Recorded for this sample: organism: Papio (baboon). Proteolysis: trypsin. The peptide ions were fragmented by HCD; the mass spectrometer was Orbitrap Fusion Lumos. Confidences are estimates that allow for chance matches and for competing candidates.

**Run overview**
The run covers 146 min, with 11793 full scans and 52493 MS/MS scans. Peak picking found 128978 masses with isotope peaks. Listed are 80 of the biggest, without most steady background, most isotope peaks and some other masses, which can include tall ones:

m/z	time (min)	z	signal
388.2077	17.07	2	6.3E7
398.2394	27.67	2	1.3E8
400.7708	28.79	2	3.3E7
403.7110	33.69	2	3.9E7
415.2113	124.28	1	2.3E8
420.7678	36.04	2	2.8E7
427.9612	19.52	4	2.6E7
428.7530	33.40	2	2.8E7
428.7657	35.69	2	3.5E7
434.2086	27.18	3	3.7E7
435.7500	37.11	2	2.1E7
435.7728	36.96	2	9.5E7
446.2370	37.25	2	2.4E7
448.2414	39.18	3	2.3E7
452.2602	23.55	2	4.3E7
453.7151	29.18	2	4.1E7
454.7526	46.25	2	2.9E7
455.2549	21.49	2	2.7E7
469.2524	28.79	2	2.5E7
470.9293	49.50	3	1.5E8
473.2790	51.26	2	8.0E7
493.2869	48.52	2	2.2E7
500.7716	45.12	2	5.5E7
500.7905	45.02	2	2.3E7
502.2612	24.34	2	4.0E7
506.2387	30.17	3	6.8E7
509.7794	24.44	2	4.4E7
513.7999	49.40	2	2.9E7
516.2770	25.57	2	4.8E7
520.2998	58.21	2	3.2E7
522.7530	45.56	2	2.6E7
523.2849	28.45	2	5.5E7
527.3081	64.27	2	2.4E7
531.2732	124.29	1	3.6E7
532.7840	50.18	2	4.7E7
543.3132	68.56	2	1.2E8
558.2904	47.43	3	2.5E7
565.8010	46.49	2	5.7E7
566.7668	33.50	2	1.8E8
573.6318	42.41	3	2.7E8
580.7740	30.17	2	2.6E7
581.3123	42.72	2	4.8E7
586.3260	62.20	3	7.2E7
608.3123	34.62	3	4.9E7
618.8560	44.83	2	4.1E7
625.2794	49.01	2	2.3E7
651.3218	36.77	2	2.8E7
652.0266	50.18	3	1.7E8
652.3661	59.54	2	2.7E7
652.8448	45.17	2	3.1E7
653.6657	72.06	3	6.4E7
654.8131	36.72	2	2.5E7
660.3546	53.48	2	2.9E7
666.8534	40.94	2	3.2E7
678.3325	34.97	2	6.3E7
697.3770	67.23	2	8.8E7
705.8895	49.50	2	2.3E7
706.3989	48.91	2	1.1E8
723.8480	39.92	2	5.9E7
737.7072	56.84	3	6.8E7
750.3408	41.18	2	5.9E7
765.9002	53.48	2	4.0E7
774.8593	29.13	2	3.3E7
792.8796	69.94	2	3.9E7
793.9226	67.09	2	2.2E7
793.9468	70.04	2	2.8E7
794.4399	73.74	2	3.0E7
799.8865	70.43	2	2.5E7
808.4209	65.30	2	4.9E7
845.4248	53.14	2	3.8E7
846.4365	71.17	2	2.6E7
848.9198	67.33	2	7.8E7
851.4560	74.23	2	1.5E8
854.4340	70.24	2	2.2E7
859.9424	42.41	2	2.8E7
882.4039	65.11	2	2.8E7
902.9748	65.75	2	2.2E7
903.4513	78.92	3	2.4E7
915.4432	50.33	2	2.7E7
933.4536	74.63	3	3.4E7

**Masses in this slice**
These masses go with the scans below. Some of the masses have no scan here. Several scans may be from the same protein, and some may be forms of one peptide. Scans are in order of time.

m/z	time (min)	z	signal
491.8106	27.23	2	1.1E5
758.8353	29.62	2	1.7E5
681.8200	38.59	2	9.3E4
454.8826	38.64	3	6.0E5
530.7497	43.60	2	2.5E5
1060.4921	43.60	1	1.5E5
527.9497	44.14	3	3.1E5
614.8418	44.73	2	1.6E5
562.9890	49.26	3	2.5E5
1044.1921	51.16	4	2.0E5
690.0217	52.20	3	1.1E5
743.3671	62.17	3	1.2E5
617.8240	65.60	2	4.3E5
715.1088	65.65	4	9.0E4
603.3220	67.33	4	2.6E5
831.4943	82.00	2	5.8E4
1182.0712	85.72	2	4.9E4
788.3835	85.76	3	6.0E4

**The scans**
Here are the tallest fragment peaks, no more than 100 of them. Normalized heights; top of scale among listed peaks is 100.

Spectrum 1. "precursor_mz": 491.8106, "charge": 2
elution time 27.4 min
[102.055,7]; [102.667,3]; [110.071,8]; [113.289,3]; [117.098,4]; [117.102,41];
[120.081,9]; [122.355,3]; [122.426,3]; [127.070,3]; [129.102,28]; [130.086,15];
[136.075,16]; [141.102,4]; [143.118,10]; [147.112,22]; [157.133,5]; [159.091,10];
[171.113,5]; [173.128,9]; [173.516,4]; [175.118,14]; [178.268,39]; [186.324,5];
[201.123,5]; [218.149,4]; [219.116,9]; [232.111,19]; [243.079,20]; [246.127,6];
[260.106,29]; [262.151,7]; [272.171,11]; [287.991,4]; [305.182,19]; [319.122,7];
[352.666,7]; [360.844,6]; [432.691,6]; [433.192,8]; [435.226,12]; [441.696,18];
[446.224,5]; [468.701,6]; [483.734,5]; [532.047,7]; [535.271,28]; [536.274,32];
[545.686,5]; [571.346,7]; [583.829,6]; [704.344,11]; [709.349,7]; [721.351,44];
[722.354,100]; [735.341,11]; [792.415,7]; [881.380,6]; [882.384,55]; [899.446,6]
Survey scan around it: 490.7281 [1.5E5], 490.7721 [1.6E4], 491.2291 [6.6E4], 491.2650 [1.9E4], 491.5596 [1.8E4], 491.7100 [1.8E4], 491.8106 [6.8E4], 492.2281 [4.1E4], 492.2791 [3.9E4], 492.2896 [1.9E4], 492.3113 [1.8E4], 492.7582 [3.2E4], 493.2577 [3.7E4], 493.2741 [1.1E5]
Suggested sequence: no reliable match

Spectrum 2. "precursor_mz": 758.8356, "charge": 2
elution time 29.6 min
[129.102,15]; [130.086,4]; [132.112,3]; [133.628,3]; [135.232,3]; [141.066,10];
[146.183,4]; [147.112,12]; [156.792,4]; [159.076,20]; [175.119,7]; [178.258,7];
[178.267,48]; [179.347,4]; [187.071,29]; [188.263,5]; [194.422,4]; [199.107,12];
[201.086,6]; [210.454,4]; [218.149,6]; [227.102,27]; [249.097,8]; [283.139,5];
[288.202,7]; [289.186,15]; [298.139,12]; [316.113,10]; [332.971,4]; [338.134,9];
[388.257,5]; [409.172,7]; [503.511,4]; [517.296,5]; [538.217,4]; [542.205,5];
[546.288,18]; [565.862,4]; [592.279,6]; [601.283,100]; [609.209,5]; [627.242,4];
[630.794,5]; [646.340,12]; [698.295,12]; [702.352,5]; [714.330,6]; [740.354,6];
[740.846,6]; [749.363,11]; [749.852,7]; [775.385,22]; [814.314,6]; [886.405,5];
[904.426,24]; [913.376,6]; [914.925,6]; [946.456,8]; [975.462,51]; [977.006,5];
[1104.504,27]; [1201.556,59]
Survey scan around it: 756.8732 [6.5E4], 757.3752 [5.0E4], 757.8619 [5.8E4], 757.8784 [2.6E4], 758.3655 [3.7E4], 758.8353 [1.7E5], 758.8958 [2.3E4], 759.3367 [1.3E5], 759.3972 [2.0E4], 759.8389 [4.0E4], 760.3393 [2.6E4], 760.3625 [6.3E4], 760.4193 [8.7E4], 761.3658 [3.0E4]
Suggested sequence: GEEPEAEEEEVAAK
Certainty: 0.99
From: Neurofilament medium polypeptide (NEFM, A0A2I3LY52, Papio anubis)
Explained peaks:
* 129.102 = y1-18
* 130.086 = y1-17
* 147.112 = y1
* 159.076 = a2
* 187.071 = b2
* 199.107 = int. EP-28
* 201.086 = int. EA
* 218.149 = y2
* 227.102 = int. EP
* 289.186 = y3
* 298.139 = int. PEA
* 316.113 = b3
* 388.257 = y4
* 517.296 = y5
* 542.205 = b5
* 592.279 = y11-18^2+
* 601.283 = y11^2+
* 646.340 = y6
* 775.385 = y7
* 904.426 = y8
* 975.462 = y9
* 1104.504 = y10
* 1201.556 = y11

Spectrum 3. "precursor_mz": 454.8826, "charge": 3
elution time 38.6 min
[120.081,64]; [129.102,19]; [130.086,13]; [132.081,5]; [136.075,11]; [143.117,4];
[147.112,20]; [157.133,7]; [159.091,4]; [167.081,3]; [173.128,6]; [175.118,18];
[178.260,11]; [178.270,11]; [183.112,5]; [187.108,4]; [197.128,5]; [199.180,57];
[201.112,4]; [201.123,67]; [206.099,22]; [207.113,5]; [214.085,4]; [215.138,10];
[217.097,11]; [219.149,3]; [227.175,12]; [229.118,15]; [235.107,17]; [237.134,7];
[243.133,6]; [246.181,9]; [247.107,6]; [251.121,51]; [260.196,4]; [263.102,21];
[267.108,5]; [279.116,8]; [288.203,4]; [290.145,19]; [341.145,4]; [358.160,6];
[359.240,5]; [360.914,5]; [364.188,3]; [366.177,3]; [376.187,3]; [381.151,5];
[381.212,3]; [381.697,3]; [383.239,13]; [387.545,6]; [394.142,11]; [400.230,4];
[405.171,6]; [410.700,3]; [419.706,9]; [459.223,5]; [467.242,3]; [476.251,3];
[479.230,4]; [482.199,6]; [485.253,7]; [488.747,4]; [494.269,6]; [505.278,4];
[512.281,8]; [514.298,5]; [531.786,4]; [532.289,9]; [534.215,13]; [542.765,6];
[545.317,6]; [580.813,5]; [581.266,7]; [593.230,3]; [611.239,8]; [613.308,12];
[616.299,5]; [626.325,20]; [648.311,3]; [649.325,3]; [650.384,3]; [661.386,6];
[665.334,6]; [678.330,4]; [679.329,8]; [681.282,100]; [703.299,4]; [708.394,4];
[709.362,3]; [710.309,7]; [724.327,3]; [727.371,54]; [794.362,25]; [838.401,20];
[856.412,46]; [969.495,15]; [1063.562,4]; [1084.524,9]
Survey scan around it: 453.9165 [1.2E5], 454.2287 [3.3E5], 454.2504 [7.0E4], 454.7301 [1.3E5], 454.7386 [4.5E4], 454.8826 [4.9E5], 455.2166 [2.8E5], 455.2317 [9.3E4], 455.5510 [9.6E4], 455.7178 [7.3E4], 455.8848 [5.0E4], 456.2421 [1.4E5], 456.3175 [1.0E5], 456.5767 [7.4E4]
Suggested sequence: MFDLETNEHVK
Certainty: 0.99
From: A-type potassium channel modulatory protein DPP6 (DPP6, A0A2I3LJ98, Papio anubis)
Explained peaks:
* 120.081 = imm F
* 129.102 = y1-18
* 130.086 = y1-17
* 147.112 = y1
* 246.181 = y2
* 251.121 = a2
* 279.116 = b2
* 358.160 = int. DLE
* 364.188 = y6^2+
* 366.177 = int. EHV
* 376.187 = int. FDL
* 381.151 = int. NEH
* 383.239 = y3
* 394.142 = b3
* 419.706 = y7-18^2+
* 476.251 = y8-18^2+
* 482.199 = int. TNEH
* 485.253 = y8^2+
* 494.269 = y4-18
* 512.281 = y4
* 542.765 = y9^2+
* 616.299 = y10^2+
* 626.325 = y5
* 709.362 = y6-18
* 727.371 = y6
* 838.401 = y7-18
* 856.412 = y7
* 969.495 = y8
* 1084.524 = y9
Further peaks fit a co-eluting peptide: IIFEDDR [z=2] - y1 175.118, b2 227.175, y2 290.145, y3 405.171, y4 534.215, y5 681.282, y6 794.362

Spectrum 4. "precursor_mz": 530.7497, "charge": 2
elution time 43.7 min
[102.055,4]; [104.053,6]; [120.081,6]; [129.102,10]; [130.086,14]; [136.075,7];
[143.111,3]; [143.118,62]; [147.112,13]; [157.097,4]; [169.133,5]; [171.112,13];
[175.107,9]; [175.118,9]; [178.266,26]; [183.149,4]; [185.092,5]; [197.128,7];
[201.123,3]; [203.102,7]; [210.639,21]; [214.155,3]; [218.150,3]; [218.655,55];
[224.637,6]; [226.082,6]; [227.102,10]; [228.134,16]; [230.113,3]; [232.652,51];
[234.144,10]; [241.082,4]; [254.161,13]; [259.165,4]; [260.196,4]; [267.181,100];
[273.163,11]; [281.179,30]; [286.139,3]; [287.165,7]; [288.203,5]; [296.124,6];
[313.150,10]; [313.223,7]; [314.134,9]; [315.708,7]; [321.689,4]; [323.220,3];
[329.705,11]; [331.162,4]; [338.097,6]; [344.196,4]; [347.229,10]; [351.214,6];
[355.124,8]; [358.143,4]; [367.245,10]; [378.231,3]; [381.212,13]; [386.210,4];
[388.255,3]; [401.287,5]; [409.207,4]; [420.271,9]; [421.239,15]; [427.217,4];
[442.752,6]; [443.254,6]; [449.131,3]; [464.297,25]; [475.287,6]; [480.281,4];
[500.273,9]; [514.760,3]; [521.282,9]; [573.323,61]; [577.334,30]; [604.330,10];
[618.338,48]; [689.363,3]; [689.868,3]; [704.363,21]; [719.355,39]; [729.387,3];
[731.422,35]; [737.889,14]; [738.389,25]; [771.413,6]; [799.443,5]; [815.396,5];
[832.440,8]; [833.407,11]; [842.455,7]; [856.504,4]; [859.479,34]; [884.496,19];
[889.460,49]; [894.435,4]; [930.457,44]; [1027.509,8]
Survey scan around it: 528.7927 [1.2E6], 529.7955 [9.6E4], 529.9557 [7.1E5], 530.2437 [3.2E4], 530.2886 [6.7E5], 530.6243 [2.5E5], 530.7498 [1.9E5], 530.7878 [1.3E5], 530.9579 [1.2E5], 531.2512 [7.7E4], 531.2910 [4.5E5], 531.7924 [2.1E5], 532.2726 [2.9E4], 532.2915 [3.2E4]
Suggested sequence: (-17.03)-QNEEPVFSK
Certainty: 0.90
From: A-type potassium channel modulatory protein DPP6 (DPP6, A0A2I3LJ98, Papio anubis)
Explained peaks:
* 102.055 = imm E
* 120.081 = imm F
* 129.102 = y1-18
* 130.086 = y1-17
* 147.112 = y1
* 226.082 = b2
* 234.144 = y2
* 338.097 = b3-17
* 355.124 = b3
* 381.212 = y3
* 409.207 = y7-18^2+
* 480.281 = y4
* 577.334 = y5
Further peaks fit a co-eluting peptide: LPRPPPPEMPESLK [z=3] - y2 260.196, y3 347.229, b3 367.245, b4 464.297, y5 573.323, y6 704.363, y7 833.407, b8 884.496, y8 930.457, y9 1027.509

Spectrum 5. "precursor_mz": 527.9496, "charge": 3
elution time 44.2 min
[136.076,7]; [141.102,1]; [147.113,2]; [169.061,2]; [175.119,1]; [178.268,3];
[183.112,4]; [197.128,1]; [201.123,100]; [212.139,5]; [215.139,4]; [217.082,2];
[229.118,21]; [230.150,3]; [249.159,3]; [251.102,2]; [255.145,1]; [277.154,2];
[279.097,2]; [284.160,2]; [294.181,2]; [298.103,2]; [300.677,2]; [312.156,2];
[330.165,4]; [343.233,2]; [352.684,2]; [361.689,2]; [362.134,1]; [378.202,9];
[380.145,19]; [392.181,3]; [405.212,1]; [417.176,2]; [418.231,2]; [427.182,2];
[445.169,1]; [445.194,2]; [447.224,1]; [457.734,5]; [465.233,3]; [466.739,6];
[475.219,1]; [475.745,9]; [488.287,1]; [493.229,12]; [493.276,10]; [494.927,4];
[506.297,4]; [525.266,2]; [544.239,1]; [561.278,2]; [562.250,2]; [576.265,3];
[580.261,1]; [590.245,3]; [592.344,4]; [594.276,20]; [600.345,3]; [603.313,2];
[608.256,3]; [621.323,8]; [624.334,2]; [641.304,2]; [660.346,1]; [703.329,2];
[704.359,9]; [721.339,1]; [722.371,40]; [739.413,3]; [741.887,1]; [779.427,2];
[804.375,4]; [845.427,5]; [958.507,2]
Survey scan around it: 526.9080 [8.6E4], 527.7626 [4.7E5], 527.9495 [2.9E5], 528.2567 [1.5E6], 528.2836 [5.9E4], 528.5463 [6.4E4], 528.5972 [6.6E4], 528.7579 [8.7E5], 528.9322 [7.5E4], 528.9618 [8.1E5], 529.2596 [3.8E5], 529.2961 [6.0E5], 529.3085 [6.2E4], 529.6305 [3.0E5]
Suggested sequence: VPEANILGQVGHGYK
Certainty: 0.90
From: Short/branched chain specific acyl-CoA dehydrogenase, mitochondrial (ACADSB, A0A096NU37, Papio anubis)
Explained peaks:
* 136.076 = imm Y
* 147.113 = y1
* 197.128 = b2
* 494.927 = y14^3+
* 561.278 = y5
* 624.334 = b6
* 660.346 = y6
* 741.887 = y14^2+
* 845.427 = y8
* 958.507 = y9

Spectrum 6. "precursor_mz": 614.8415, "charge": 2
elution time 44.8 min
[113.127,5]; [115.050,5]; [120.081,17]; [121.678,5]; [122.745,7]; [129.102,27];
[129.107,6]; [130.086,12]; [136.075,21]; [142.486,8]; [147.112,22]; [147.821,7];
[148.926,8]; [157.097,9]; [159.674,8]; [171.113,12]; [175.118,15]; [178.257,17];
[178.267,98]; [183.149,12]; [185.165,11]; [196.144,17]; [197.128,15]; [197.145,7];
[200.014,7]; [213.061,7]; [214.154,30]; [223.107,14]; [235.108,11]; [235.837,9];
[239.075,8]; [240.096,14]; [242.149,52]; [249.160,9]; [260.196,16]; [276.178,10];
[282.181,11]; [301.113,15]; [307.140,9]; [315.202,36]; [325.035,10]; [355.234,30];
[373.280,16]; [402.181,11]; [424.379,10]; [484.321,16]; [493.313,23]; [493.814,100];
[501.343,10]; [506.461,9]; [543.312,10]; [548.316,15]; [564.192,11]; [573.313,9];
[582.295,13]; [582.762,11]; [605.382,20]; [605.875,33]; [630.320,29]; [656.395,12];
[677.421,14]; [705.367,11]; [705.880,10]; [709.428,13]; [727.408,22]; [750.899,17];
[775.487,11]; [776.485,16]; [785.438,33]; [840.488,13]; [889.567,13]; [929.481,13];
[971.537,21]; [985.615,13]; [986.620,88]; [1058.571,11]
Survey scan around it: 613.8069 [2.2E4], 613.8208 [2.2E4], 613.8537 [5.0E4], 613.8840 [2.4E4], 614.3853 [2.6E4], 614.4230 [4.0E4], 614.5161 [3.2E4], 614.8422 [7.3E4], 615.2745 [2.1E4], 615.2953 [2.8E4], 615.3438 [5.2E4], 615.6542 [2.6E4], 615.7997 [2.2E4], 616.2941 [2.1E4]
Suggested sequence: LGSSVEIEVPAK
Certainty: 0.90
From: MICOS complex subunit (A0A2I3NDK4, Papio anubis)
Explained peaks:
* 129.102 = y1-18
* 130.086 = y1-17
* 147.112 = y1
* 171.113 = b2
* 315.202 = y3
* 543.312 = y5
* 656.395 = y6
* 785.438 = y7
* 971.537 = y9
* 1058.571 = y10

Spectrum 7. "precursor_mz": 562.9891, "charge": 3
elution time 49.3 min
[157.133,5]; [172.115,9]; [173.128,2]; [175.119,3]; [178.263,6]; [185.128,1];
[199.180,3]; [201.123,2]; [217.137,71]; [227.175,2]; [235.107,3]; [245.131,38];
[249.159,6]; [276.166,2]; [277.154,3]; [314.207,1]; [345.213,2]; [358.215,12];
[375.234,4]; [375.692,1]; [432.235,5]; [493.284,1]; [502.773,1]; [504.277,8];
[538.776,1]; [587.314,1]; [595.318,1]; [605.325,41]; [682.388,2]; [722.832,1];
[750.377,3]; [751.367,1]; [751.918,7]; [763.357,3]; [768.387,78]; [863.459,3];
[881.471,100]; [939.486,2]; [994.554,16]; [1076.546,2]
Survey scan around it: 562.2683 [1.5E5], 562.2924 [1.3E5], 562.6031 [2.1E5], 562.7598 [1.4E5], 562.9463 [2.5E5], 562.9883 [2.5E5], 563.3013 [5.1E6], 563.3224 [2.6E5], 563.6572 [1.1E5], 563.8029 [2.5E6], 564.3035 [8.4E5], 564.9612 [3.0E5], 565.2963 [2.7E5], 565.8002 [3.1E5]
Suggested sequence: ALSLLLHAADISHPTK
Certainty: 0.90
From: Phosphodiesterase (PDE1B, A0A096NAN6, Papio anubis)
Explained peaks:
* 157.133 = a2
* 185.128 = b2
* 345.213 = y3
* 538.776 = y10^2+
* 595.318 = y11^2+
* 682.388 = y6
* 751.918 = y14^2+
* 939.486 = y9
* 1076.546 = y10
Further peaks fit a co-eluting peptide: MLLYTEVTR [z=2] - y1 175.119, b2 245.131, y2 276.166, b3 358.215, y3 375.234, y4 504.277, y5 605.325, b6 751.367, y6 768.387, y7 881.471, y8 994.554

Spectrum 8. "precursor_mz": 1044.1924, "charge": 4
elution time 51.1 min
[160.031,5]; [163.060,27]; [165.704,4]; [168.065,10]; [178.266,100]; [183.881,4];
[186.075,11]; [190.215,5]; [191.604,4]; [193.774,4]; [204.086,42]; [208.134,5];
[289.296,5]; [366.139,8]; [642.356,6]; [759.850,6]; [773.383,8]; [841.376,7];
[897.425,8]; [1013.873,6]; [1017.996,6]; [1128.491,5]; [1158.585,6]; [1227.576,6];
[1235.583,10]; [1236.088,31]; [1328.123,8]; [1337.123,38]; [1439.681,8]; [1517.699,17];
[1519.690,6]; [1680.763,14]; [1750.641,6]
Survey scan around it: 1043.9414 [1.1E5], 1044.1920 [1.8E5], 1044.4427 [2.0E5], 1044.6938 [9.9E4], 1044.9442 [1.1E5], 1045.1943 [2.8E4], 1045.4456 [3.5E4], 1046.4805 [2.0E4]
Suggested sequence: AN(+1702.58)YSLQIYPDESHYFHSASLK picked at isotope +1
Certainty: 0.90
From: A-type potassium channel modulatory protein DPP6 (DPP6, A0A2I3LJ98, Papio anubis)
Explained peaks:
* 168.065 = HexNAc-2H2O oxonium
* 186.075 = HexNAc-H2O oxonium
* 204.086 = HexNAc oxonium
* 366.139 = HexHexNAc oxonium
* 642.356 = y6
* 759.850 = b13^2+
* 773.383 = b7-17
* 841.376 = b14^2+
* 897.425 = y15^2+
* 1017.996 = y17^2+
* 1235.583 = Y0^2+
* 1236.088 = Y0^2+ iso1
* 1337.123 = Y1^2+
* 1517.699 = y13
* 1519.690 = Y3^2+
* 1680.763 = y14

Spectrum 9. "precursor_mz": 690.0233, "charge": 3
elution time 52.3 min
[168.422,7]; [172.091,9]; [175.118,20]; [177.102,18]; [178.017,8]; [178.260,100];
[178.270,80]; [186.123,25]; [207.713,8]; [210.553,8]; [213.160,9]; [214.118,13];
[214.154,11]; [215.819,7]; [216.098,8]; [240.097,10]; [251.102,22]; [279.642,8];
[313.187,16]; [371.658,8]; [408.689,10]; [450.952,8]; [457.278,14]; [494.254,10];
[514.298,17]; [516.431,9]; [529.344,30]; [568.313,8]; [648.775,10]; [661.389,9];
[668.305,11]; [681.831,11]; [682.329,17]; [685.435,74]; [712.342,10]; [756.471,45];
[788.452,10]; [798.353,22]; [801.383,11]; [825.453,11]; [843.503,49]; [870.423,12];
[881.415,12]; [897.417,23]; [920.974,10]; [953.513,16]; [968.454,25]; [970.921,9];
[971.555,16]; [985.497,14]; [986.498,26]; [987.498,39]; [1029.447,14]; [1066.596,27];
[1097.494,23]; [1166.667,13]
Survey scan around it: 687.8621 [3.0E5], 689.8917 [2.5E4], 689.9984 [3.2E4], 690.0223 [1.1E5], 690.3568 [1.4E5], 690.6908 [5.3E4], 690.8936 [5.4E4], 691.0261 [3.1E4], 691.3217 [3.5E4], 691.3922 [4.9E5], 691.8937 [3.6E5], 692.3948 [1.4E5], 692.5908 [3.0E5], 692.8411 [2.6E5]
Suggested sequence: GFGVDHGQVAEQSAGVLQLR
Certainty: 0.90
From: Malonyl-CoA decarboxylase, mitochondrial (MLYCD, A0A096NF03, Papio anubis)
Explained peaks:
* 175.118 = y1
* 177.102 = a2
* 216.098 = int. SAG
* 529.344 = y4
* 685.435 = y6
* 756.471 = y7
* 798.353 = b8
* 843.503 = y8
* 897.417 = b9
* 968.454 = b10
* 971.555 = y9
* 1097.494 = b11
Further peaks fit a co-eluting peptide: NVVLQTLEGHLR [z=2] - b2 214.118, b3 313.187, y7 825.453, y8 953.513, y9 1066.596

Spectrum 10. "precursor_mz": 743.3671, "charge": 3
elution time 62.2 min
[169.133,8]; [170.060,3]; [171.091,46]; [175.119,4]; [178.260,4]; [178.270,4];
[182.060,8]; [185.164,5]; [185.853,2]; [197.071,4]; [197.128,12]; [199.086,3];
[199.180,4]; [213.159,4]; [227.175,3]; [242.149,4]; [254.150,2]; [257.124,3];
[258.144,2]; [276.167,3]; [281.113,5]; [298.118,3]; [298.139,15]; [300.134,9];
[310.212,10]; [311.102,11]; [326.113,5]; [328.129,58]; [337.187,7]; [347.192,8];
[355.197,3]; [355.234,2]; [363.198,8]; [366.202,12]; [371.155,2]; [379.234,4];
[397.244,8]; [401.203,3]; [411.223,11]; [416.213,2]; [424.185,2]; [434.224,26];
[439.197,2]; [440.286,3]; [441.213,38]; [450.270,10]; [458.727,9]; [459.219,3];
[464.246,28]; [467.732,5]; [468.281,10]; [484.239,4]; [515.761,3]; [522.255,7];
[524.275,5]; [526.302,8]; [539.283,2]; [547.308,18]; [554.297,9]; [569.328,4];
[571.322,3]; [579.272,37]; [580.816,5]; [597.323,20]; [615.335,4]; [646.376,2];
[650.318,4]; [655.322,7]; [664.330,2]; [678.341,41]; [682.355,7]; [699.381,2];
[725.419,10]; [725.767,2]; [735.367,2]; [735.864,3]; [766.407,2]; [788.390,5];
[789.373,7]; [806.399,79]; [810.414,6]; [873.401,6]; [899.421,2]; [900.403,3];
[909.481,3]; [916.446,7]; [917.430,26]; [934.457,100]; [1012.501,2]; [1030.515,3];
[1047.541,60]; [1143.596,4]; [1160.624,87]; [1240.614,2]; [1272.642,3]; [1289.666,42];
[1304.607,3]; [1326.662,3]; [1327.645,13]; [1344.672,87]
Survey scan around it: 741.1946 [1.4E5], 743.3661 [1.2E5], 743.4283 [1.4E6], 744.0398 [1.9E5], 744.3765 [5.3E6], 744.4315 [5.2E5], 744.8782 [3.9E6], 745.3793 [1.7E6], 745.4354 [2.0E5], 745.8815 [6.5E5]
Suggested sequence: unassigned

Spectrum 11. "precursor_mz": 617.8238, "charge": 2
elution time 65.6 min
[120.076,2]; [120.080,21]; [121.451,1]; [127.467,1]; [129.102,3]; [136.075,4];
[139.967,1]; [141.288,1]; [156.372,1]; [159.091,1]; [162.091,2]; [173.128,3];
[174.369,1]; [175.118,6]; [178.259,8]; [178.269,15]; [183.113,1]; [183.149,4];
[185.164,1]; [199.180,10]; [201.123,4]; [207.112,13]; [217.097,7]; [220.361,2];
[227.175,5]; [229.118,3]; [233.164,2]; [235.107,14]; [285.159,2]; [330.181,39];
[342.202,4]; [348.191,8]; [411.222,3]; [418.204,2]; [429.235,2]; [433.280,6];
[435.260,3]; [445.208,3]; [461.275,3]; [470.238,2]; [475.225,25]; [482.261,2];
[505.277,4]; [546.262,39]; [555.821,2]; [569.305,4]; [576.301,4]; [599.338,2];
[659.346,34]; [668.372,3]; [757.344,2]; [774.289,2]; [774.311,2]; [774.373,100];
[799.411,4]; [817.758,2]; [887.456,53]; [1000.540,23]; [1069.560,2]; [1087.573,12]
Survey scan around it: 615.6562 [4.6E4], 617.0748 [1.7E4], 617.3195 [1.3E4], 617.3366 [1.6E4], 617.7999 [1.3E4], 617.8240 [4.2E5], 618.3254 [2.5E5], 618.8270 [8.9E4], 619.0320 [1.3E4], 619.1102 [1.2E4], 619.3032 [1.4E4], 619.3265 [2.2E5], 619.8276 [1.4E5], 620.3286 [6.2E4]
Suggested sequence: FSLIDLAGNER
Certainty: 0.99
From: Kinesin-like protein (KIF2A, A0A8I5NA89, Papio anubis)
Explained peaks:
* 120.080 = imm F
* 173.128 = int. SL-28
* 175.118 = y1
* 183.113 = int. SL-18
* 199.180 = int. LI-28
* 201.123 = int. SL
* 207.112 = a2
* 217.097 = b2-18
* 227.175 = int. LI
* 229.118 = int. ID
* 235.107 = b2
* 330.181 = y6^2+
* 342.202 = int. LID
* 348.191 = b3
* 418.204 = y3
* 429.235 = int. SLID
* 433.280 = a4
* 461.275 = b4
* 475.225 = y4
* 546.262 = y5
* 576.301 = b5
* 659.346 = y6
* 757.344 = y7-17
* 774.373 = y7
* 887.456 = y8
* 1000.540 = y9
* 1069.560 = y10-18
* 1087.573 = y10

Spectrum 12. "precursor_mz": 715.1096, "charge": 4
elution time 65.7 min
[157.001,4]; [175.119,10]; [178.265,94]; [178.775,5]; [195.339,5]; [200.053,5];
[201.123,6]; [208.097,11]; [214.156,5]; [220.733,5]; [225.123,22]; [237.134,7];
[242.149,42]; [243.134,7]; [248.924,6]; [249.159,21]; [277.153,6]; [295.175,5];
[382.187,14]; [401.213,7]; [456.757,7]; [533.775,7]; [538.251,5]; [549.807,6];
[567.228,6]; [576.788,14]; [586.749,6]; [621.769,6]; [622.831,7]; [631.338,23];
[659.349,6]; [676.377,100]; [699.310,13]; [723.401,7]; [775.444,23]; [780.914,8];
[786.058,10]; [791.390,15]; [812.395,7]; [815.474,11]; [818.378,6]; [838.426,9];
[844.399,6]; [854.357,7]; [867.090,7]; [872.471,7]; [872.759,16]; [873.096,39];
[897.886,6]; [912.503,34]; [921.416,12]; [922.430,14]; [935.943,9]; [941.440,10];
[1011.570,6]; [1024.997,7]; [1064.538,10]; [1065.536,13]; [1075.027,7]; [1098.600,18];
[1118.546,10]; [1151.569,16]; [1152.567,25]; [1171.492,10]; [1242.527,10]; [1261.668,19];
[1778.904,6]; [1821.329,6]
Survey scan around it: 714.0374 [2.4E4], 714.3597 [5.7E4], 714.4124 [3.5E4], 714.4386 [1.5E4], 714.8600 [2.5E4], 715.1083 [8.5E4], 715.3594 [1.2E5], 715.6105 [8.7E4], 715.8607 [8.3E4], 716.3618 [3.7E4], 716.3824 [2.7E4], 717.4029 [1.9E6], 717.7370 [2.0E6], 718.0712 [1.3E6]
Suggested sequence: LQPFHSTELEDDAIYSVHVPAGLYR
Certainty: 0.99
From: GIT ArfGAP 1 (GIT1, A0A2I3N014, Papio anubis)
Explained peaks:
* 175.119 = y1
* 214.156 = a2
* 225.123 = b2-17
* 237.134 = int. VH
* 242.149 = b2
* 243.134 = int. EL
* 249.159 = int. IY-28
* 277.153 = int. IY
* 382.187 = int. PFH
* 456.757 = y8^2+
* 549.807 = y10^2+
* 622.831 = y11-17^2+
* 631.338 = y11^2+
* 659.349 = y6-17
* 676.377 = y6
* 699.310 = int. PFHSTE
* 723.401 = y13^2+
* 775.444 = y7
* 780.914 = y14^2+
* 791.390 = y21^3+
* 838.426 = y15^2+
* 872.759 = y23^3+
* 873.096 = y23^3+ iso1
* 912.503 = y8
* 922.430 = b8-18
* 1011.570 = y9
* 1065.536 = y19-18^2+
* 1098.600 = y10
* 1261.668 = y11

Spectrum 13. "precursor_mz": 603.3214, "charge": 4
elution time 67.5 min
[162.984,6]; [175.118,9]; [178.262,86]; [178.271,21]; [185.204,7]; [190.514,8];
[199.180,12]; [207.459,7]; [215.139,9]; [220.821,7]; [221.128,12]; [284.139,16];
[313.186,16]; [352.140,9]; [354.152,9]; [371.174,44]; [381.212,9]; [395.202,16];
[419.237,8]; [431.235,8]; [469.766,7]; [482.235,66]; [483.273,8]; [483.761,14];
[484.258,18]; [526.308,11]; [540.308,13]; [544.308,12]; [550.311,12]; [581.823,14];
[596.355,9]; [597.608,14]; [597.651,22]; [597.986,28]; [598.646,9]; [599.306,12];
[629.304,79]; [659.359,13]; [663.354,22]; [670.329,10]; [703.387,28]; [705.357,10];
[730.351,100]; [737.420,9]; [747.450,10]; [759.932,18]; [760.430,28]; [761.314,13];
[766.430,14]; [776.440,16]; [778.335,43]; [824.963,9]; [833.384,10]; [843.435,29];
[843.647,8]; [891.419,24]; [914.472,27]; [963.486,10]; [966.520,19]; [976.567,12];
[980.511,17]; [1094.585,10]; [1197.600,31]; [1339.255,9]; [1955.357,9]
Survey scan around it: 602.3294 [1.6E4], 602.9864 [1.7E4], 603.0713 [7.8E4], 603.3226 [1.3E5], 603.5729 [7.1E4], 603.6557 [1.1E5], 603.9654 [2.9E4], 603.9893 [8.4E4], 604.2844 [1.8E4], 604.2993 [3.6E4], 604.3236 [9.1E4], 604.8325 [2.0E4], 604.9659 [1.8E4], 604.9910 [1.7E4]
Suggested sequence: unidentified
A peptide near this m/z would explain some peaks: C(+57.02)PLLKPWALTFSYGR [z=3] - y1 175.118, b3 371.174, y3 395.202, y4 482.235, b4 484.258, y5 629.304, y6 730.351, y7 843.435, y8 914.472, b8 966.520, y10 1197.600

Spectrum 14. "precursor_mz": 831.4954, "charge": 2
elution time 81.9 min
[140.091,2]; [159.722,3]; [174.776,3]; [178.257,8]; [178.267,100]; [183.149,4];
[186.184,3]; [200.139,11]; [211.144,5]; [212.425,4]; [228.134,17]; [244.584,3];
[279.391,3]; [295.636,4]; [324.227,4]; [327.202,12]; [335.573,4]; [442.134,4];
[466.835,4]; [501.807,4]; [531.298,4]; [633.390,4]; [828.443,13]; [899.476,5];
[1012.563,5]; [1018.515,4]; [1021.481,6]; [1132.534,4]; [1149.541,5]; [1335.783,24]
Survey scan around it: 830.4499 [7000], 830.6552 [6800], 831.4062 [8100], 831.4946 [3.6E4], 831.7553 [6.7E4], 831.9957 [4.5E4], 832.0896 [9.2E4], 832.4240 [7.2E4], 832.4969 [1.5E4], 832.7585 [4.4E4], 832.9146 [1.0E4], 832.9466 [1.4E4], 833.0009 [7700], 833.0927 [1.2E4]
Suggested sequence: NLVPLLLAPENLVEK
Certainty: 0.90
From: Atlastin GTPase 2 (ATL2, A0A096N148, Papio anubis)
Explained peaks:
* 200.139 = a2
* 228.134 = b2
* 324.227 = int. PLL
* 327.202 = b3
* 633.390 = b6-17
* 828.443 = y7
* 899.476 = y8
* 1012.563 = y9
* 1335.783 = y12

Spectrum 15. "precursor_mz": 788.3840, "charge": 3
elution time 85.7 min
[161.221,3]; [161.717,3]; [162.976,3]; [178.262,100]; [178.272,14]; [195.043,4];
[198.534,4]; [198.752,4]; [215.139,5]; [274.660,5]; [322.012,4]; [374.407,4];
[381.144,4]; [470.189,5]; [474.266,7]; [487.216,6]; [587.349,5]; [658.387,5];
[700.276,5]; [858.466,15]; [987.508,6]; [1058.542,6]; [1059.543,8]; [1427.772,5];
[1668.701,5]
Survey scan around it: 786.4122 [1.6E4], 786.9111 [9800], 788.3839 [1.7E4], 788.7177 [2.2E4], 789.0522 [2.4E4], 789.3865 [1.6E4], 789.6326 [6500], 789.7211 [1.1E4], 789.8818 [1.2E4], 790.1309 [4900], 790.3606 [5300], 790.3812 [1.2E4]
Suggested sequence: EIFDIAFPDEQAEAEALAVER
Certainty: 0.90
From: Lon protease homolog, mitochondrial (LONP1, A0A0A0MX20, Papio anubis)
Explained peaks:
* 215.139 = a2
* 470.189 = int. PDEQ
* 474.266 = y4
* 487.216 = b4-18
* 587.349 = y5
* 658.387 = y6
* 858.466 = y8
* 987.508 = y9
* 1058.542 = y10

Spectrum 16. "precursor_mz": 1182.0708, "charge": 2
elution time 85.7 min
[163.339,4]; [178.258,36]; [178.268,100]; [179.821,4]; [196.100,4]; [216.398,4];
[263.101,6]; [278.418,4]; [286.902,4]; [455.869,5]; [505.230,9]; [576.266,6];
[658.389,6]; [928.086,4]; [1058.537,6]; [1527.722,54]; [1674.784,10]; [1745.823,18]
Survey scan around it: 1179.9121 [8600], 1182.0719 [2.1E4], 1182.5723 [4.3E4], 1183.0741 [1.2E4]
Suggested sequence: EIFDIAFPDEQAEAEALAVER
Certainty: 0.90
From: Lon protease homolog, mitochondrial (LONP1, A0A0A0MX20, Papio anubis)
Explained peaks:
* 505.230 = b4
* 658.389 = y6
* 1058.537 = y10
* 1527.722 = y14
* 1674.784 = y15
* 1745.823 = y16

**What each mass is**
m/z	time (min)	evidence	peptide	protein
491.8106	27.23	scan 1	unlabelled	-
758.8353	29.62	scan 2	GEEPEAEEEEVAAK	NEFM
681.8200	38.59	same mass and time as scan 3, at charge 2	MFDLETNEHVK	DPP6
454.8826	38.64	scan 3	MFDLETNEHVK	DPP6
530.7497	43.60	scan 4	(-17.03)-QNEEPVFSK	DPP6
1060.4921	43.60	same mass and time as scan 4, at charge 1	(-17.03)-QNEEPVFSK	DPP6
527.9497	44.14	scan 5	VPEANILGQVGHGYK	ACADSB
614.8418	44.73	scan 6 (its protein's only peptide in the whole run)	LGSSVEIEVPAK	MICOS complex subunit (A0A2I3NDK4) (rests on one peptide)
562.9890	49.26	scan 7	ALSLLLHAADISHPTK	PDE1B
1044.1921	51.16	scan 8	AN(+1702.58)YSLQIYPDESHYFHSASLK picked at isotope +1	DPP6
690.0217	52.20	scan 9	GFGVDHGQVAEQSAGVLQLR	MLYCD
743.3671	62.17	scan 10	unlabelled	-
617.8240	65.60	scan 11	FSLIDLAGNER	KIF2A
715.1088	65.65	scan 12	LQPFHSTELEDDAIYSVHVPAGLYR	GIT1
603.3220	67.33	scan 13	unlabelled	-
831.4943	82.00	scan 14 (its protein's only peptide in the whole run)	NLVPLLLAPENLVEK	ATL2 (rests on one peptide)
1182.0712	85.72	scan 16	EIFDIAFPDEQAEAEALAVER	LONP1
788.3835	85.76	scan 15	EIFDIAFPDEQAEAEALAVER	LONP1

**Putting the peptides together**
- Scans 3, 4 and 8: 3 peptides of A-type potassium channel modulatory protein DPP6 (DPP6, A0A2I3LJ98, Papio anubis). These scans cover residues 371-379, 511-521 and 750-770 of its 803 residues.